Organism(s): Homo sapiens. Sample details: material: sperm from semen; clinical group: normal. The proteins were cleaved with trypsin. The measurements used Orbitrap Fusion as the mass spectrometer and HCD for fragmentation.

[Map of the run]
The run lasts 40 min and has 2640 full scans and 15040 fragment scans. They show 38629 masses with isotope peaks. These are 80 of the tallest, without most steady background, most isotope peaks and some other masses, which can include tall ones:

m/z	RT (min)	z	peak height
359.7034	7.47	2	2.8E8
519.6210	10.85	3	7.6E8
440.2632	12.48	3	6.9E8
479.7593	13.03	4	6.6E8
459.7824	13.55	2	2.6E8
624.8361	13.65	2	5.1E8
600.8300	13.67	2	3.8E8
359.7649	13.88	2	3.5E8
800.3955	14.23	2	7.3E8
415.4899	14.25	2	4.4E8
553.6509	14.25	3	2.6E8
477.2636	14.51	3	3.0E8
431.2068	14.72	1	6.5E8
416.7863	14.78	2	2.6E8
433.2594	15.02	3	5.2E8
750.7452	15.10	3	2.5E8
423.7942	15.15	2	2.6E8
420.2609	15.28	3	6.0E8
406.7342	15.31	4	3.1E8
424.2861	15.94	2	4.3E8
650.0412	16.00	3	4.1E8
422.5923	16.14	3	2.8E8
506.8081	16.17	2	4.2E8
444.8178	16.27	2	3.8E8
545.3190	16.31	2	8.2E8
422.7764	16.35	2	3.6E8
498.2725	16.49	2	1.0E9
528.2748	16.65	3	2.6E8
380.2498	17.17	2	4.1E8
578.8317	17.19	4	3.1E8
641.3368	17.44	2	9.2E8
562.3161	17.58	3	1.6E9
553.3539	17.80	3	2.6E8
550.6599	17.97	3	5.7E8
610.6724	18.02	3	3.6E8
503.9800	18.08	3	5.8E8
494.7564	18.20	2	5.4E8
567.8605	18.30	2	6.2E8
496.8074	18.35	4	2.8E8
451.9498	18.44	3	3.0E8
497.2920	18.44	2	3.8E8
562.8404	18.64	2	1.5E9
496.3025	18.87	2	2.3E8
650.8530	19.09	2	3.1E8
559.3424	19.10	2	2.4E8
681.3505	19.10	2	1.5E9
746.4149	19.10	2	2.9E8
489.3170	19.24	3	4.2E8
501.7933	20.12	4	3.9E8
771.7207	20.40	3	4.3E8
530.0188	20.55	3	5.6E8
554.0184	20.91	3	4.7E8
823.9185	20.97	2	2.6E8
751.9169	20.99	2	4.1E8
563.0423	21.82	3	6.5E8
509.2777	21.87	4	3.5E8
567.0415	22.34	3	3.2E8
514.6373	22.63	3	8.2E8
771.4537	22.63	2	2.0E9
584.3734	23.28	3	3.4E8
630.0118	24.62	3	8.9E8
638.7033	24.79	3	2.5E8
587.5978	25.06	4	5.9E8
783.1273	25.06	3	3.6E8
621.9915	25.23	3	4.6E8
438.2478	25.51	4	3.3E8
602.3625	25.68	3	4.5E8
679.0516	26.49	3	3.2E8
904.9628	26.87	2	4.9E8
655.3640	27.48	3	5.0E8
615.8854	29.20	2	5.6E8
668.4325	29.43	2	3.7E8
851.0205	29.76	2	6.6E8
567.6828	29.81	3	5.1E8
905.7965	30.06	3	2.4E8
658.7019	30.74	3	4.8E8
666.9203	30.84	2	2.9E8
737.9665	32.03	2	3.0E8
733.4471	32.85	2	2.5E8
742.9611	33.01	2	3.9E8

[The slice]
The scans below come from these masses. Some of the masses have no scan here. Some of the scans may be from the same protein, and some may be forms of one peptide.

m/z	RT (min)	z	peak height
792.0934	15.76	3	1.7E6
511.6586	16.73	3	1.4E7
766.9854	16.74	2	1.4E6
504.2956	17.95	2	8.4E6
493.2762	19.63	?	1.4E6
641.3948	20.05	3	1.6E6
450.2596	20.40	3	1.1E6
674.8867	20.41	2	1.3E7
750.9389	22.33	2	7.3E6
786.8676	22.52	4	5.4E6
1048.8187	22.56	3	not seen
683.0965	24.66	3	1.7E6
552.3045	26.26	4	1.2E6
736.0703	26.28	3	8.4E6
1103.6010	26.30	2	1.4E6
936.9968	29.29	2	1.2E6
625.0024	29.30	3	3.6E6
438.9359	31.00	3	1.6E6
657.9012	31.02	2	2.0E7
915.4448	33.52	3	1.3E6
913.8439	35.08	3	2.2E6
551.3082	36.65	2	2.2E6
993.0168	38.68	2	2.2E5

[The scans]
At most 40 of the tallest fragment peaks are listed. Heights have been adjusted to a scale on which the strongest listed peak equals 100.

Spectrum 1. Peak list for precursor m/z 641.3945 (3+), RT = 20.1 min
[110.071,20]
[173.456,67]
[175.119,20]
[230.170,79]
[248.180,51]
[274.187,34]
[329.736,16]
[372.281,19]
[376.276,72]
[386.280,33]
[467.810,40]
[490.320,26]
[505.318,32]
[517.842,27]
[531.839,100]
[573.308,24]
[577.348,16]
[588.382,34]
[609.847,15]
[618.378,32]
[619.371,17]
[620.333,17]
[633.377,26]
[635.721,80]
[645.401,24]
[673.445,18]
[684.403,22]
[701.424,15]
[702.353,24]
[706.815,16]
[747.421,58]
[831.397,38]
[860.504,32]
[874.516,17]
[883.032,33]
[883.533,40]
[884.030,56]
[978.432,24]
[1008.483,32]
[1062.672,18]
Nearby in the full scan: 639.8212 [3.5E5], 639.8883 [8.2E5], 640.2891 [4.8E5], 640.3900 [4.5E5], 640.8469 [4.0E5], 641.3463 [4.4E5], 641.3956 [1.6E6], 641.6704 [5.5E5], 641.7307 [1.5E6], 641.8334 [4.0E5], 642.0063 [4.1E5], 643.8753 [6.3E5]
Peak labels: 376.276 y1, 505.318 y2, 633.377 y3, 747.421 y4, 860.504 y5, 329.736 b2 2+, 386.280 b3 2+, 467.810 b4 2+, 1062.672 b5, 531.839 b5 2+, 588.382 b6 2+, 645.401 b7 2+, 635.721 p-NH3 3+, 230.170 intact tag
Best hit: [+229.1629]-K[+229.1629]AIYQLNQEK[+229.1629]
Certainty: 0.99
From: Dynein regulatory complex protein 1 (DRC1, Q96MC2)

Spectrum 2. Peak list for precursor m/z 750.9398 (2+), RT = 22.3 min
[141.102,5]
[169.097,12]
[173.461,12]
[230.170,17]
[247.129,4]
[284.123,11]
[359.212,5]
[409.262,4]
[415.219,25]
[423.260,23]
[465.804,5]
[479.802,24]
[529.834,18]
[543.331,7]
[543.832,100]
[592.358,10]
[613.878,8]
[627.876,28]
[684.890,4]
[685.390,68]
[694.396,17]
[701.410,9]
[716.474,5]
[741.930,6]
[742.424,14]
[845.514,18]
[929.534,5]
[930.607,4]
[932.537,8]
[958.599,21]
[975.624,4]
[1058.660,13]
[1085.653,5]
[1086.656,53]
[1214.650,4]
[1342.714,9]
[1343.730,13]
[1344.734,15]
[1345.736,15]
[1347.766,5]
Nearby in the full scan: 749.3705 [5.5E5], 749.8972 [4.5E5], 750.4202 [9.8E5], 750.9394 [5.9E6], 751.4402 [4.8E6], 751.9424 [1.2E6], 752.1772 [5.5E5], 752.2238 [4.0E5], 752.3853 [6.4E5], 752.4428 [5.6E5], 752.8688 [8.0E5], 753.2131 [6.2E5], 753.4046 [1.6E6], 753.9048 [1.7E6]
Peak labels: 247.129 y2, 415.219 y4, 359.212 b1, 716.474 b2, 845.514 b3, 958.599 b4, 479.802 b4 2+, 1086.656 b5, 543.832 b5 2+, 592.358 b6 2+, 627.876 b7 2+, 685.390 b8 2+, 930.607 a4, 1058.660 a5, 741.930 p-H2O 2+, 742.424 p-NH3 2+, 141.102 PA-CO internal, 169.097 PA internal, 284.123 PAD internal, 230.170 intact tag
Best hit: [+229.1629]-EK[+229.1629]EIQPADL
Certainty: 0.99
From: Cilia- and flagella-associated protein 44 (CFAP44, Q96MT7)

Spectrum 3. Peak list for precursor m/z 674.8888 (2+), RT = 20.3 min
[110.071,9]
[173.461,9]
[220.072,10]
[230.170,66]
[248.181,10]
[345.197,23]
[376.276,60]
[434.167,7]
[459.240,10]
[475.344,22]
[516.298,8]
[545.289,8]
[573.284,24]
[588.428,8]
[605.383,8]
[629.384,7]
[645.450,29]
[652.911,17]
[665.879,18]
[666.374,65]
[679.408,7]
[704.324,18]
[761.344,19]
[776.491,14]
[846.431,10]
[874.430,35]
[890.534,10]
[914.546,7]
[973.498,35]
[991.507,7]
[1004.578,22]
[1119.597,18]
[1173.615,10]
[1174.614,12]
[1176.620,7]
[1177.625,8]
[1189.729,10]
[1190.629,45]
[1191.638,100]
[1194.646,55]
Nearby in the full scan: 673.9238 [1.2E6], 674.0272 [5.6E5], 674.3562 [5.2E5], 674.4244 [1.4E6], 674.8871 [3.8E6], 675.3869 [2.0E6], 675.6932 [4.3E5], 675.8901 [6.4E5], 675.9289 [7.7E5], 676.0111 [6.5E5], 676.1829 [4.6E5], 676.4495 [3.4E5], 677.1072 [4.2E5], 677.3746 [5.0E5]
Peak labels: 376.276 y1, 475.344 y2, 588.428 y3, 645.450 y4, 776.491 y5, 890.534 y6, 1004.578 y7, 345.197 b1, 459.240 b2, 573.284 b3, 704.324 b4, 761.344 b5, 874.430 b6, 973.498 b7, 545.289 a3, 846.431 a6, 665.879 p-H2O 2+, 666.374 p-NH3 2+, 230.170 intact tag
Best hit: [+229.1629]-DNNMGLVK[+229.1629]
Certainty: 0.99
From: COP9 signalosome complex subunit 3 (COPS3, Q9UNS2)

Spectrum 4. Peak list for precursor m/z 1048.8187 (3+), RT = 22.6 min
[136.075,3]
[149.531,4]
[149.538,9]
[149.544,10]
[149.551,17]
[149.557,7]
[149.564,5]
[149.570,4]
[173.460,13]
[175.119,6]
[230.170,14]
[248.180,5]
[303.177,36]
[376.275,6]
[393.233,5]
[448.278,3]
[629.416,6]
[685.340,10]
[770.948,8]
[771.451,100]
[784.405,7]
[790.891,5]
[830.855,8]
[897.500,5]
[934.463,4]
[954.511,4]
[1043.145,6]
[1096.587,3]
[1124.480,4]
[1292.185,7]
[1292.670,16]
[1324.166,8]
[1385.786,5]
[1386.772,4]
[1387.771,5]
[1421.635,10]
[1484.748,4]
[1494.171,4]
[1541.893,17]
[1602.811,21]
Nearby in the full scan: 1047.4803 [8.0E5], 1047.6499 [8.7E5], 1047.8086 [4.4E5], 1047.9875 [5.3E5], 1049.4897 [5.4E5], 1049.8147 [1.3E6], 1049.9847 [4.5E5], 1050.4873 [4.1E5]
Peak labels: 175.119 y1, 303.177 y2, 830.855 y13 2+, 1124.480 y20 2+, 393.233 b1, 685.340 b3, 784.405 b4, 897.500 b5, 954.511 b6, 1096.587 b8, 1484.748 b12, 1421.635 b23 2+, 1043.145 p-NH3 3+, 136.075 immonium Y, 230.170 intact tag
Best hit: [+229.1629]-YYEVLGAAATTDYNNNHEGREEDQR
Certainty: 0.90
From: Large proline-rich protein BAG6 (BAG6, P46379)

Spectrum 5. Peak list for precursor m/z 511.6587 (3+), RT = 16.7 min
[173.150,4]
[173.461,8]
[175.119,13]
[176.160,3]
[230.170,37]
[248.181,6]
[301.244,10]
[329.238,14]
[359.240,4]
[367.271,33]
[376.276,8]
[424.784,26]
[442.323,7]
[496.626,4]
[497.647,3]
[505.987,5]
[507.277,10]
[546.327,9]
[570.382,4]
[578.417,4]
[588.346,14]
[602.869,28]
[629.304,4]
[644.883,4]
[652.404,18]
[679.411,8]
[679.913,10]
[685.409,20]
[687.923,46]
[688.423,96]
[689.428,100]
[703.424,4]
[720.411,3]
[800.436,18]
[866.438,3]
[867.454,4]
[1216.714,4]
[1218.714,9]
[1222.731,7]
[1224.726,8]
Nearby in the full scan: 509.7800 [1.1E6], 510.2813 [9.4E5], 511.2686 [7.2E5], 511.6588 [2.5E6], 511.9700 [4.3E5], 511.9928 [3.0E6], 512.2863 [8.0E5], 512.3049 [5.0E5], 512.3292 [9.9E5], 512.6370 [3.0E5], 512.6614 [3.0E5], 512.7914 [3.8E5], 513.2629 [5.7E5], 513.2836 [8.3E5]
Peak labels: 376.276 y1, 367.271 y2 2+, 424.784 y3 2+, 546.327 y5 2+, 602.869 y6 2+, 329.238 b1, 442.323 b2, 570.382 b3, 685.409 b4, 800.436 b5, 301.244 a1, 505.987 p-NH3 3+, 230.170 intact tag
Best hit: [+229.1629]-VLQDDK[+229.1629]K[+229.1629]
Certainty: 0.99
From: Large proline-rich protein BAG6 (BAG6, P46379)

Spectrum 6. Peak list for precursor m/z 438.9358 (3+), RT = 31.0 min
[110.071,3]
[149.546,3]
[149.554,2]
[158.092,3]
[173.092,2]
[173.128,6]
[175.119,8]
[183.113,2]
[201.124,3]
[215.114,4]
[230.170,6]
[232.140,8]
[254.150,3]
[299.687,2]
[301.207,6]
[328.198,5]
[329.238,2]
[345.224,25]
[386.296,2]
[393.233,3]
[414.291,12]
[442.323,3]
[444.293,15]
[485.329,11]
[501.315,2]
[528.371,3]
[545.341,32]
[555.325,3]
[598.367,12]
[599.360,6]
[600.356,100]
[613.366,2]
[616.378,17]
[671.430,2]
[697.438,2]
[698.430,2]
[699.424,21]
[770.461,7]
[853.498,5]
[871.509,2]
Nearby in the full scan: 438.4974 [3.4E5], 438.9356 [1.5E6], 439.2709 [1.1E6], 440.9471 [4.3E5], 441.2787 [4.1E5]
Peak labels: 175.119 y1, 232.140 y2, 345.224 y3, 444.293 y4, 545.341 y5, 616.378 y6, 301.207 b1, 414.291 b2, 485.329 b3, 600.356 b4, 699.424 b5, 770.461 b6, 871.509 b7, 158.092 y1-NH3, 215.114 y2-NH3, 328.198 y3-NH3, 598.367 y6-H2O, 299.687 y6-H2O 2+, 697.438 y7-H2O, 853.498 b7-H2O, 386.296 a2, 671.430 a5, 173.092 AT internal, 173.128 TV-CO internal, 183.113 TV-H2O internal, 201.124 TV internal, 230.170 intact tag
Best hit: [+229.1629]-ALADVATVLGR
Certainty: 0.99
From: Nicastrin (NCSTN, Q92542)

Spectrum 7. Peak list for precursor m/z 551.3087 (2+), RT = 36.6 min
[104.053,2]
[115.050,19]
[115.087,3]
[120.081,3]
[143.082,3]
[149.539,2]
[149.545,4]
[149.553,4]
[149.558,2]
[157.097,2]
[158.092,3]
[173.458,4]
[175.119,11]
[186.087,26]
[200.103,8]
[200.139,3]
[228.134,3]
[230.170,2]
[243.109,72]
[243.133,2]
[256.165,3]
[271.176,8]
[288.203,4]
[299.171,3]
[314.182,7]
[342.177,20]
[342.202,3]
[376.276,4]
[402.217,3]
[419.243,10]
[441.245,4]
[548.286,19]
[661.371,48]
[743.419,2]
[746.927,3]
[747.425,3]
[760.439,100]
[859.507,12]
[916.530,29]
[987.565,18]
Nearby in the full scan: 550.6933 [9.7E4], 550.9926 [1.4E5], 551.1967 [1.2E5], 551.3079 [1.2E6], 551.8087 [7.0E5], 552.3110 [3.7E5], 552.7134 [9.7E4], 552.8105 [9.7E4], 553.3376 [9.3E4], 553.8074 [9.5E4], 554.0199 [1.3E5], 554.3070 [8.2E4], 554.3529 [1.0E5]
Peak labels: none made
Best hit: unassigned

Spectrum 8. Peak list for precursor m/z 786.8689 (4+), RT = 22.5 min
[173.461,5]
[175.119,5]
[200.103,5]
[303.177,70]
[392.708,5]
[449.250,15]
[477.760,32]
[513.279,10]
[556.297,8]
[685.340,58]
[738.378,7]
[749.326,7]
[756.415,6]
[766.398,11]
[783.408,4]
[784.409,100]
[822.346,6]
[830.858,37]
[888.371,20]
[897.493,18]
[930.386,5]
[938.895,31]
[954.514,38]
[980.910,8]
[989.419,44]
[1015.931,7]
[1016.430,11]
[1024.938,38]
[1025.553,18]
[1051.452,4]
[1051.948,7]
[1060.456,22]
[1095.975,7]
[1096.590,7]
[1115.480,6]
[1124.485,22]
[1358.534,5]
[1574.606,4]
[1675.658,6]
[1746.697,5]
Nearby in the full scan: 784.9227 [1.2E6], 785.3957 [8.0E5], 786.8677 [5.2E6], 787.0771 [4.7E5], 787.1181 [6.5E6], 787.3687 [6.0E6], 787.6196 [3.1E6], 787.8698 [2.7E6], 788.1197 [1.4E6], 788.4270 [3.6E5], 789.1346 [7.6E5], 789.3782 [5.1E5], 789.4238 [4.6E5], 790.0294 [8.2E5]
Same neutral mass as scan 4, at another charge and at about the same time. Shared peaks include that scan's b4, b5, b6, b8, y1, y2, y13 2+ and y20 2+.
Peak labels: 175.119 y1, 303.177 y2, 749.326 y12 2+, 830.858 y13 2+, 888.371 y14 2+, 938.895 y15 2+, 989.419 y16 2+, 1024.938 y17 2+, 1060.456 y18 2+, 1095.975 y19 2+, 1124.485 y20 2+, 556.297 b2, 685.340 b3, 784.409 b4, 897.493 b5, 954.514 b6, 1025.553 b7, 1096.590 b8, 822.346 y13-NH3 2+, 930.386 y15-NH3 2+, 980.910 y16-NH3 2+, 1015.931 y17-H2O 2+, 1016.430 y17-NH3 2+, 1051.452 y18-H2O 2+, 1051.948 y18-NH3 2+, 1115.480 y20-H2O 2+, 766.398 b4-H2O, 756.415 a4, 200.103 GAA internal
Best hit: [+229.1629]-YYEVLGAAATTDYNNNHEGREEDQR
Certainty: 0.99
From: Large proline-rich protein BAG6 (BAG6, P46379)

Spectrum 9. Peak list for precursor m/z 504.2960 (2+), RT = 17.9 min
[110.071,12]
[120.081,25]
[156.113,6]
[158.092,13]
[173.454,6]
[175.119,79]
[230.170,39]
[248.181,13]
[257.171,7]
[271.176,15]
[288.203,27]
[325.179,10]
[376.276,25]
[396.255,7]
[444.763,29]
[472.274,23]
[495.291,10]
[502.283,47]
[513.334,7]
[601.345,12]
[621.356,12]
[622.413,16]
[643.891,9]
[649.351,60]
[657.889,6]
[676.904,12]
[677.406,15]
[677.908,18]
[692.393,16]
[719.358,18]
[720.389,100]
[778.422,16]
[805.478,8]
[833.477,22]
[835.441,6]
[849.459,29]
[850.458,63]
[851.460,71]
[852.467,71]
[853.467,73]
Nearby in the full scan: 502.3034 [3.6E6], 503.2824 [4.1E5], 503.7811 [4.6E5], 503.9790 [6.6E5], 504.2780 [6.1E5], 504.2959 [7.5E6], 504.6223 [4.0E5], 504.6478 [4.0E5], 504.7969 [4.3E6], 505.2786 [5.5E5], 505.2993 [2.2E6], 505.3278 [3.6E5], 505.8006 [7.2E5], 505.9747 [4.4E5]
Peak labels: 175.119 y1, 288.203 y2, 502.283 b3, 649.351 b4, 720.389 b5, 833.477 b6, 158.092 y1-NH3, 271.176 y2-NH3, 621.356 a4, 692.393 a5, 805.478 a6, 495.291 p-H2O 2+, 120.081 immonium F, 230.170 intact tag
Best hit: [+229.1629]-GSQFAIR
Certainty: 0.90
From: Mitochondrial import receptor subunit TOM7 homolog (TOMM7, Q9P0U1)

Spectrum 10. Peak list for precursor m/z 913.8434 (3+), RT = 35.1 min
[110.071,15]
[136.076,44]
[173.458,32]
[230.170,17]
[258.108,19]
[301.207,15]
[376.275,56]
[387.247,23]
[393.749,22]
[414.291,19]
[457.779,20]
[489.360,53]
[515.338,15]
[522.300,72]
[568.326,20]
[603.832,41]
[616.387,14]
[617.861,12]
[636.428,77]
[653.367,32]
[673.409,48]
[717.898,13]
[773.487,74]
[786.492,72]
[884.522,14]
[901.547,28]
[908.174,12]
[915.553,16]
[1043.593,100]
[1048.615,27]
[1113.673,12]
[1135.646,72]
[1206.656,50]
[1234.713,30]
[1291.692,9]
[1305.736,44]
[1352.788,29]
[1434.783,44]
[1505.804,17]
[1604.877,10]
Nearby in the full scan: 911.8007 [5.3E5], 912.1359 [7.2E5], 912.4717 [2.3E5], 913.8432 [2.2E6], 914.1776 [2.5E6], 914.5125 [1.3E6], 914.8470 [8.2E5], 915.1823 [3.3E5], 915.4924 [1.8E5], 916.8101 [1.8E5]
Peak labels: 376.275 y1, 489.360 y2, 636.428 y3, 773.487 y4, 387.247 y4 2+, 901.547 y5, 1048.615 y6, 1135.646 y7, 568.326 y7 2+, 1234.713 y8, 617.861 y8 2+, 717.898 y10 2+, 301.207 b1, 414.291 b2, 515.338 b3, 616.387 b4, 673.409 b5, 786.492 b6, 1043.593 b8, 1206.656 b9, 1305.736 b10, 1505.804 b12, 1604.877 b13, 884.522 y5-NH3, 908.174 p-NH3 3+, 258.108 QE internal, 110.071 immonium H, 136.076 immonium Y, 230.170 intact tag
Best hit: [+229.1629]-AITTGLQEYVEAVSFQHFIK[+229.1629]
Certainty: 0.99
From: Translin-associated protein X (TSNAX, Q99598)

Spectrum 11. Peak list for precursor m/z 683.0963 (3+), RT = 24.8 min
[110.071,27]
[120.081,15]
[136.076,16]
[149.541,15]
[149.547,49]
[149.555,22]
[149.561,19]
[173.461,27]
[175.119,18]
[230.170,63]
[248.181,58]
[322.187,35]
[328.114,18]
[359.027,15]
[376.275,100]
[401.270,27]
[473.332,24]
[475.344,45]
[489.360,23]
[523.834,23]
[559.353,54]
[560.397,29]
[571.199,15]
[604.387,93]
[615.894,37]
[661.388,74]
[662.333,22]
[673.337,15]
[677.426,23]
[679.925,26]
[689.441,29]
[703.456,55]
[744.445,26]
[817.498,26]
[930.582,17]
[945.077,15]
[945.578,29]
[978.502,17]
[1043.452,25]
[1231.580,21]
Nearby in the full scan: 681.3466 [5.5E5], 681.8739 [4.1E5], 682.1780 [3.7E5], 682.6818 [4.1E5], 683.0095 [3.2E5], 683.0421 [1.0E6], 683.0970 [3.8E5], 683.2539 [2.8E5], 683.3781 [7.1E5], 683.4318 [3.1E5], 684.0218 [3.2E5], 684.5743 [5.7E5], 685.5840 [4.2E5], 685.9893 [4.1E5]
Peak labels: 376.275 y1, 489.360 y2, 560.397 y3, 689.441 y4, 817.498 y5, 930.582 y6, 523.834 b6 2+, 559.353 b7 2+, 615.894 b8 2+, 679.925 b9 2+, 744.445 b10 2+, 677.426 p-NH3 3+, 230.170 intact tag
Best hit: [+229.1629]-K[+229.1629]ISGTTALQEALK[+229.1629]
Certainty: 0.99
From: CAP-Gly domain-containing linker protein 1 (CLIP1, P30622) (or a close relative)

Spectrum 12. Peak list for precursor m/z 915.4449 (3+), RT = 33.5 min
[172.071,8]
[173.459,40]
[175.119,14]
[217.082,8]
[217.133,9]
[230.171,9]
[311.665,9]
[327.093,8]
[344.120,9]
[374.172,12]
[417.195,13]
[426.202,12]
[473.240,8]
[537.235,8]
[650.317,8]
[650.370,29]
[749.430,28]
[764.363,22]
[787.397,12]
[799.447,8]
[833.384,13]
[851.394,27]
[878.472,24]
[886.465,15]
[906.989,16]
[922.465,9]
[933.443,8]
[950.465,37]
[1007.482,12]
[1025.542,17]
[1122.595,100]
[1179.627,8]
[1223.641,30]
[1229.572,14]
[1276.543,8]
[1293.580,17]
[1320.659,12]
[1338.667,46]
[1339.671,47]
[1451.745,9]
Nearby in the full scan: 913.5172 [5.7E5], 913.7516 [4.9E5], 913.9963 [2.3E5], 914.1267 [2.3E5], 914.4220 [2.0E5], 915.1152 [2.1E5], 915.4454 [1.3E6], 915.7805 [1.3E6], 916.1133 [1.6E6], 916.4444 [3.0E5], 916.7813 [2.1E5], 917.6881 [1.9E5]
Peak labels: 175.119 y1, 749.430 y6, 878.472 y7, 1025.542 y8, 1122.595 y9, 1223.641 y10, 1338.667 y11, 1451.745 y12, 537.235 b2, 650.317 b3, 764.363 b4, 851.394 b5, 950.465 b6, 1007.482 b7, 1293.580 b10, 1320.659 y11-H2O, 473.240 b2-CH4SO, 787.397 b5-CH4SO, 833.384 b5-H2O, 886.465 b6-CH4SO, 933.443 b6-NH3, 1229.572 b10-CH4SO, 1276.543 b10-NH3, 922.465 a6, 172.071 GN internal, 217.082 DT internal, 344.120 GNGD internal, 374.172 PFE internal, 230.171 intact tag, 1339.671 y11 M+1
Best hit: [+229.1629]-M[+15.9949]C[+57.0215]INSVGNGDIDTPFEVSQFLR
Certainty: 0.99
From: Translin-associated protein X (TSNAX, Q99598)

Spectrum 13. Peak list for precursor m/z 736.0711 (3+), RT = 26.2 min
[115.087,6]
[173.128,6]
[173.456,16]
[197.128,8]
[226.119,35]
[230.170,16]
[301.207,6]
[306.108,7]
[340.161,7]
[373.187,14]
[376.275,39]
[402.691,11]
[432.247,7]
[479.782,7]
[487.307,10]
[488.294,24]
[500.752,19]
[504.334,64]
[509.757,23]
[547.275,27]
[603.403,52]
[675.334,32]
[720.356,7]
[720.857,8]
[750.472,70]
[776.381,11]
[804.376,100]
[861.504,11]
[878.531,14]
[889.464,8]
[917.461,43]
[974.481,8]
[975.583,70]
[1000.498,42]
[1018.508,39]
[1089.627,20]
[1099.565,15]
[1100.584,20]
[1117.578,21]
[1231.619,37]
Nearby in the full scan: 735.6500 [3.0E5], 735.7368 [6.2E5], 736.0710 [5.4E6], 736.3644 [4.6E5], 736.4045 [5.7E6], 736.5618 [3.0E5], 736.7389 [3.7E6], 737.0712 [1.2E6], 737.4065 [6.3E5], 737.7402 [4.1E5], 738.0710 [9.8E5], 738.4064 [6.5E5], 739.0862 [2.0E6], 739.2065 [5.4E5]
Peak labels: 376.275 y1, 504.334 y2, 603.403 y3, 750.472 y4, 878.531 y5, 975.583 y6, 488.294 y6 2+, 1089.627 y7, 301.207 b1, 432.247 b2, 547.275 b3, 675.334 b4, 804.376 b5, 917.461 b6, 1018.508 b7, 1117.578 b8, 1231.619 b9, 487.307 y2-NH3, 861.504 y5-NH3, 479.782 y6-NH3 2+, 1000.498 b7-H2O, 1099.565 b8-H2O, 776.381 a5, 889.464 a6, 226.119 PQ internal, 340.161 NPQ internal, 373.187 PQF internal, 230.170 intact tag
Best hit: [+229.1629]-AMDQEITVNPQFVQK[+229.1629]
Certainty: 0.99
From: COP9 signalosome complex subunit 3 (COPS3, Q9UNS2)

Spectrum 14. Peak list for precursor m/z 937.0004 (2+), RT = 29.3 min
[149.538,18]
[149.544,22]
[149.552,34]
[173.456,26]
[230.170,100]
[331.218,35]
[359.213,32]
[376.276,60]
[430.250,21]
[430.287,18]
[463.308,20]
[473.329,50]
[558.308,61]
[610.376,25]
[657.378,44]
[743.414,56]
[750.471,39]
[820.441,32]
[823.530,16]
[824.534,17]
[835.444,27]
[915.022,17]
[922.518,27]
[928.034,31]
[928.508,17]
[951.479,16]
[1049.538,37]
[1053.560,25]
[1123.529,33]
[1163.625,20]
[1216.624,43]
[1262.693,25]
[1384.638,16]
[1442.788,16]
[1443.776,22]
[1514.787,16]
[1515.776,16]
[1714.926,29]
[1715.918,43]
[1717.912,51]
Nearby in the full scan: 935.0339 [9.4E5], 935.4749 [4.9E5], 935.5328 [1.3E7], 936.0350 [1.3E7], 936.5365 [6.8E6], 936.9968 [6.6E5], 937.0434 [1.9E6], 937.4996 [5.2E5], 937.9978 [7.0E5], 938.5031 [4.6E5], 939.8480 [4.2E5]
Peak labels: 376.276 y1, 750.471 y4, 922.518 y6, 1053.560 y7, 1216.624 y8, 1514.787 y11, 359.213 b1, 430.250 b2, 558.308 b3, 657.378 b4, 820.441 b5, 951.479 b6, 1123.529 b8, 1384.638 b10, 331.218 a1, 230.170 intact tag
Best hit: [+229.1629]-EAQVYMGDFNLK[+229.1629]
Certainty: 0.99
From: Cilia- and flagella-associated protein 44 (CFAP44, Q96MT7)

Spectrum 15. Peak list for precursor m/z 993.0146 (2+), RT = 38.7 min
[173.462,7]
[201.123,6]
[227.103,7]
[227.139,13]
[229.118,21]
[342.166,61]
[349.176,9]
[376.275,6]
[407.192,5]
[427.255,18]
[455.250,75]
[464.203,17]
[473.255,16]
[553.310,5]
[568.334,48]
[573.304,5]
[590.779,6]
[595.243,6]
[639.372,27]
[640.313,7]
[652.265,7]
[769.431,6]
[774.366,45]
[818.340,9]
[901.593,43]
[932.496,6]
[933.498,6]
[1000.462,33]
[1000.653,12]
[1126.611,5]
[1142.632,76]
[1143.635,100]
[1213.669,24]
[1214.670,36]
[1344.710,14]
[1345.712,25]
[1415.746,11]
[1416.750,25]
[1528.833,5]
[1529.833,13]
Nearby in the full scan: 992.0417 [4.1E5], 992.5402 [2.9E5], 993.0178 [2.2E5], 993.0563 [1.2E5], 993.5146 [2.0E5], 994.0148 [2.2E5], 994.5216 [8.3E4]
Peak labels: 1415.746 y13, 473.255 b3, 774.366 b6, 1000.462 b8, 455.250 b3-H2O
Best hit: [+229.1629]-GADPGM[+15.9949]PEPTVLSLLWG
Certainty: 0.90
From: Mitochondrial import receptor subunit TOM7 homolog (TOMM7, Q9P0U1)

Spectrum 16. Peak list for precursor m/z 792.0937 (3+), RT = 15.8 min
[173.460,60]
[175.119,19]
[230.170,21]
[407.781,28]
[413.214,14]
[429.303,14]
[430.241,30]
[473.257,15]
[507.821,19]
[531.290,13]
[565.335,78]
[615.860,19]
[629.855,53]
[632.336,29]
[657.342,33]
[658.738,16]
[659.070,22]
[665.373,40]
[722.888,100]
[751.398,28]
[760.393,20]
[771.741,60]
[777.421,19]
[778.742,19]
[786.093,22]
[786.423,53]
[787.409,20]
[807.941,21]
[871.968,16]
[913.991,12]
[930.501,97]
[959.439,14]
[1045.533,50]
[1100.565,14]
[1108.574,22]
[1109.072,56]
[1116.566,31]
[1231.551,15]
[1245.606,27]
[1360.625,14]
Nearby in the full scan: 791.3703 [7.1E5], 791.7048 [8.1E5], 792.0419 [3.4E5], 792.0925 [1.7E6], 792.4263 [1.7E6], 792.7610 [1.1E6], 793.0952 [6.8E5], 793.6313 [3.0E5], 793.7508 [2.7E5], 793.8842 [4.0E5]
Peak labels: 175.119 y1, 430.241 y4, 531.290 y5, 632.336 y6, 760.393 y7, 930.501 y9, 1045.533 y10, 1116.566 y11, 1245.606 y12, 1360.625 y13, 407.781 b3 2+, 507.821 b5 2+, 565.335 b6 2+, 629.855 b7 2+, 665.373 b8 2+, 722.888 b9 2+, 751.398 b10 2+, 807.941 b11 2+, 871.968 b12 2+, 413.214 y4-NH3, 786.093 p-H2O 3+, 786.423 p-NH3 3+, 230.170 intact tag
Best hit: [+229.1629]-K[+229.1629]VQAEDEAN[+0.9840]GLQTTPASR
Certainty: 0.99
From: CAP-Gly domain-containing linker protein 1 (CLIP1, P30622)

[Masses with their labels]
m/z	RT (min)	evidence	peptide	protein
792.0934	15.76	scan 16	[+229.1629]-K[+229.1629]VQAEDEAN[+0.9840]GLQTTPASR	CLIP1
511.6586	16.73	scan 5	[+229.1629]-VLQDDK[+229.1629]K[+229.1629]	BAG6
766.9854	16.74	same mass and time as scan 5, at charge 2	[+229.1629]-VLQDDK[+229.1629]K[+229.1629]	BAG6
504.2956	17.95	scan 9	[+229.1629]-GSQFAIR	TOMM7
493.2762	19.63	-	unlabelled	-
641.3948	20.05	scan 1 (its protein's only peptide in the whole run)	[+229.1629]-K[+229.1629]AIYQLNQEK[+229.1629]	DRC1 (rests on one peptide)
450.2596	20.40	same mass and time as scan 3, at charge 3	[+229.1629]-DNNMGLVK[+229.1629]	COPS3
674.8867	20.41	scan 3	[+229.1629]-DNNMGLVK[+229.1629]	COPS3
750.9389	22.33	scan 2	[+229.1629]-EK[+229.1629]EIQPADL	CFAP44
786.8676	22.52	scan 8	[+229.1629]-YYEVLGAAATTDYNNNHEGREEDQR	BAG6
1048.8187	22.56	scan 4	[+229.1629]-YYEVLGAAATTDYNNNHEGREEDQR	BAG6
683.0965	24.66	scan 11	[+229.1629]-K[+229.1629]ISGTTALQEALK[+229.1629]	CLIP1 (or a close relative)
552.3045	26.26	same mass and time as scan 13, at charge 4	[+229.1629]-AMDQEITVNPQFVQK[+229.1629]	COPS3
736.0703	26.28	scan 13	[+229.1629]-AMDQEITVNPQFVQK[+229.1629]	COPS3
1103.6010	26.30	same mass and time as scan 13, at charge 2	[+229.1629]-AMDQEITVNPQFVQK[+229.1629]	COPS3
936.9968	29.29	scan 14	[+229.1629]-EAQVYMGDFNLK[+229.1629]	CFAP44
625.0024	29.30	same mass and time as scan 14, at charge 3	[+229.1629]-EAQVYMGDFNLK[+229.1629]	CFAP44
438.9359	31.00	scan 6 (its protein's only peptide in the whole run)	[+229.1629]-ALADVATVLGR	NCSTN (rests on one peptide)
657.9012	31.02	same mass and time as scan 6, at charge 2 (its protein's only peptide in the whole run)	[+229.1629]-ALADVATVLGR	NCSTN (rests on one peptide)
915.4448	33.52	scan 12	[+229.1629]-M[+15.9949]C[+57.0215]INSVGNGDIDTPFEVSQFLR	TSNAX
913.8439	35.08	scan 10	[+229.1629]-AITTGLQEYVEAVSFQHFIK[+229.1629]	TSNAX
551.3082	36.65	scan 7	unlabelled	-
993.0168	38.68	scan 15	[+229.1629]-GADPGM[+15.9949]PEPTVLSLLWG	TOMM7

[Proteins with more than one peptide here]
- Scans 2 and 14: 2 peptides of Cilia- and flagella-associated protein 44 (CFAP44, Q96MT7). These scans cover residues 1166-1177 and 1846-1854 of its 1854 residues.
- Scans 3 and 13: 2 peptides of COP9 signalosome complex subunit 3 (COPS3, Q9UNS2). These scans cover residues 289-296 and 392-406 of its 423 residues.
- Scans 4, 5 and 8: 2 peptides of Large proline-rich protein BAG6 (BAG6, P46379). These scans cover residues 65-71 and 297-321 of its 1132 residues.
- Scans 9 and 15: 2 peptides of Mitochondrial import receptor subunit TOM7 homolog (TOMM7, Q9P0U1). These scans cover residues 18-24 and 39-55 of its 55 residues.
- Scans 10 and 12: 2 peptides of Translin-associated protein X (TSNAX, Q99598). These scans cover residues 119-138 and 201-222 of its 290 residues.
- Scans 11 and 16: 2 peptides of CAP-Gly domain-containing linker protein 1 (CLIP1, P30622). These scans cover residues 127-144 and 346-358 of its 1438 residues. 1 of the peptides could also come from a close relative.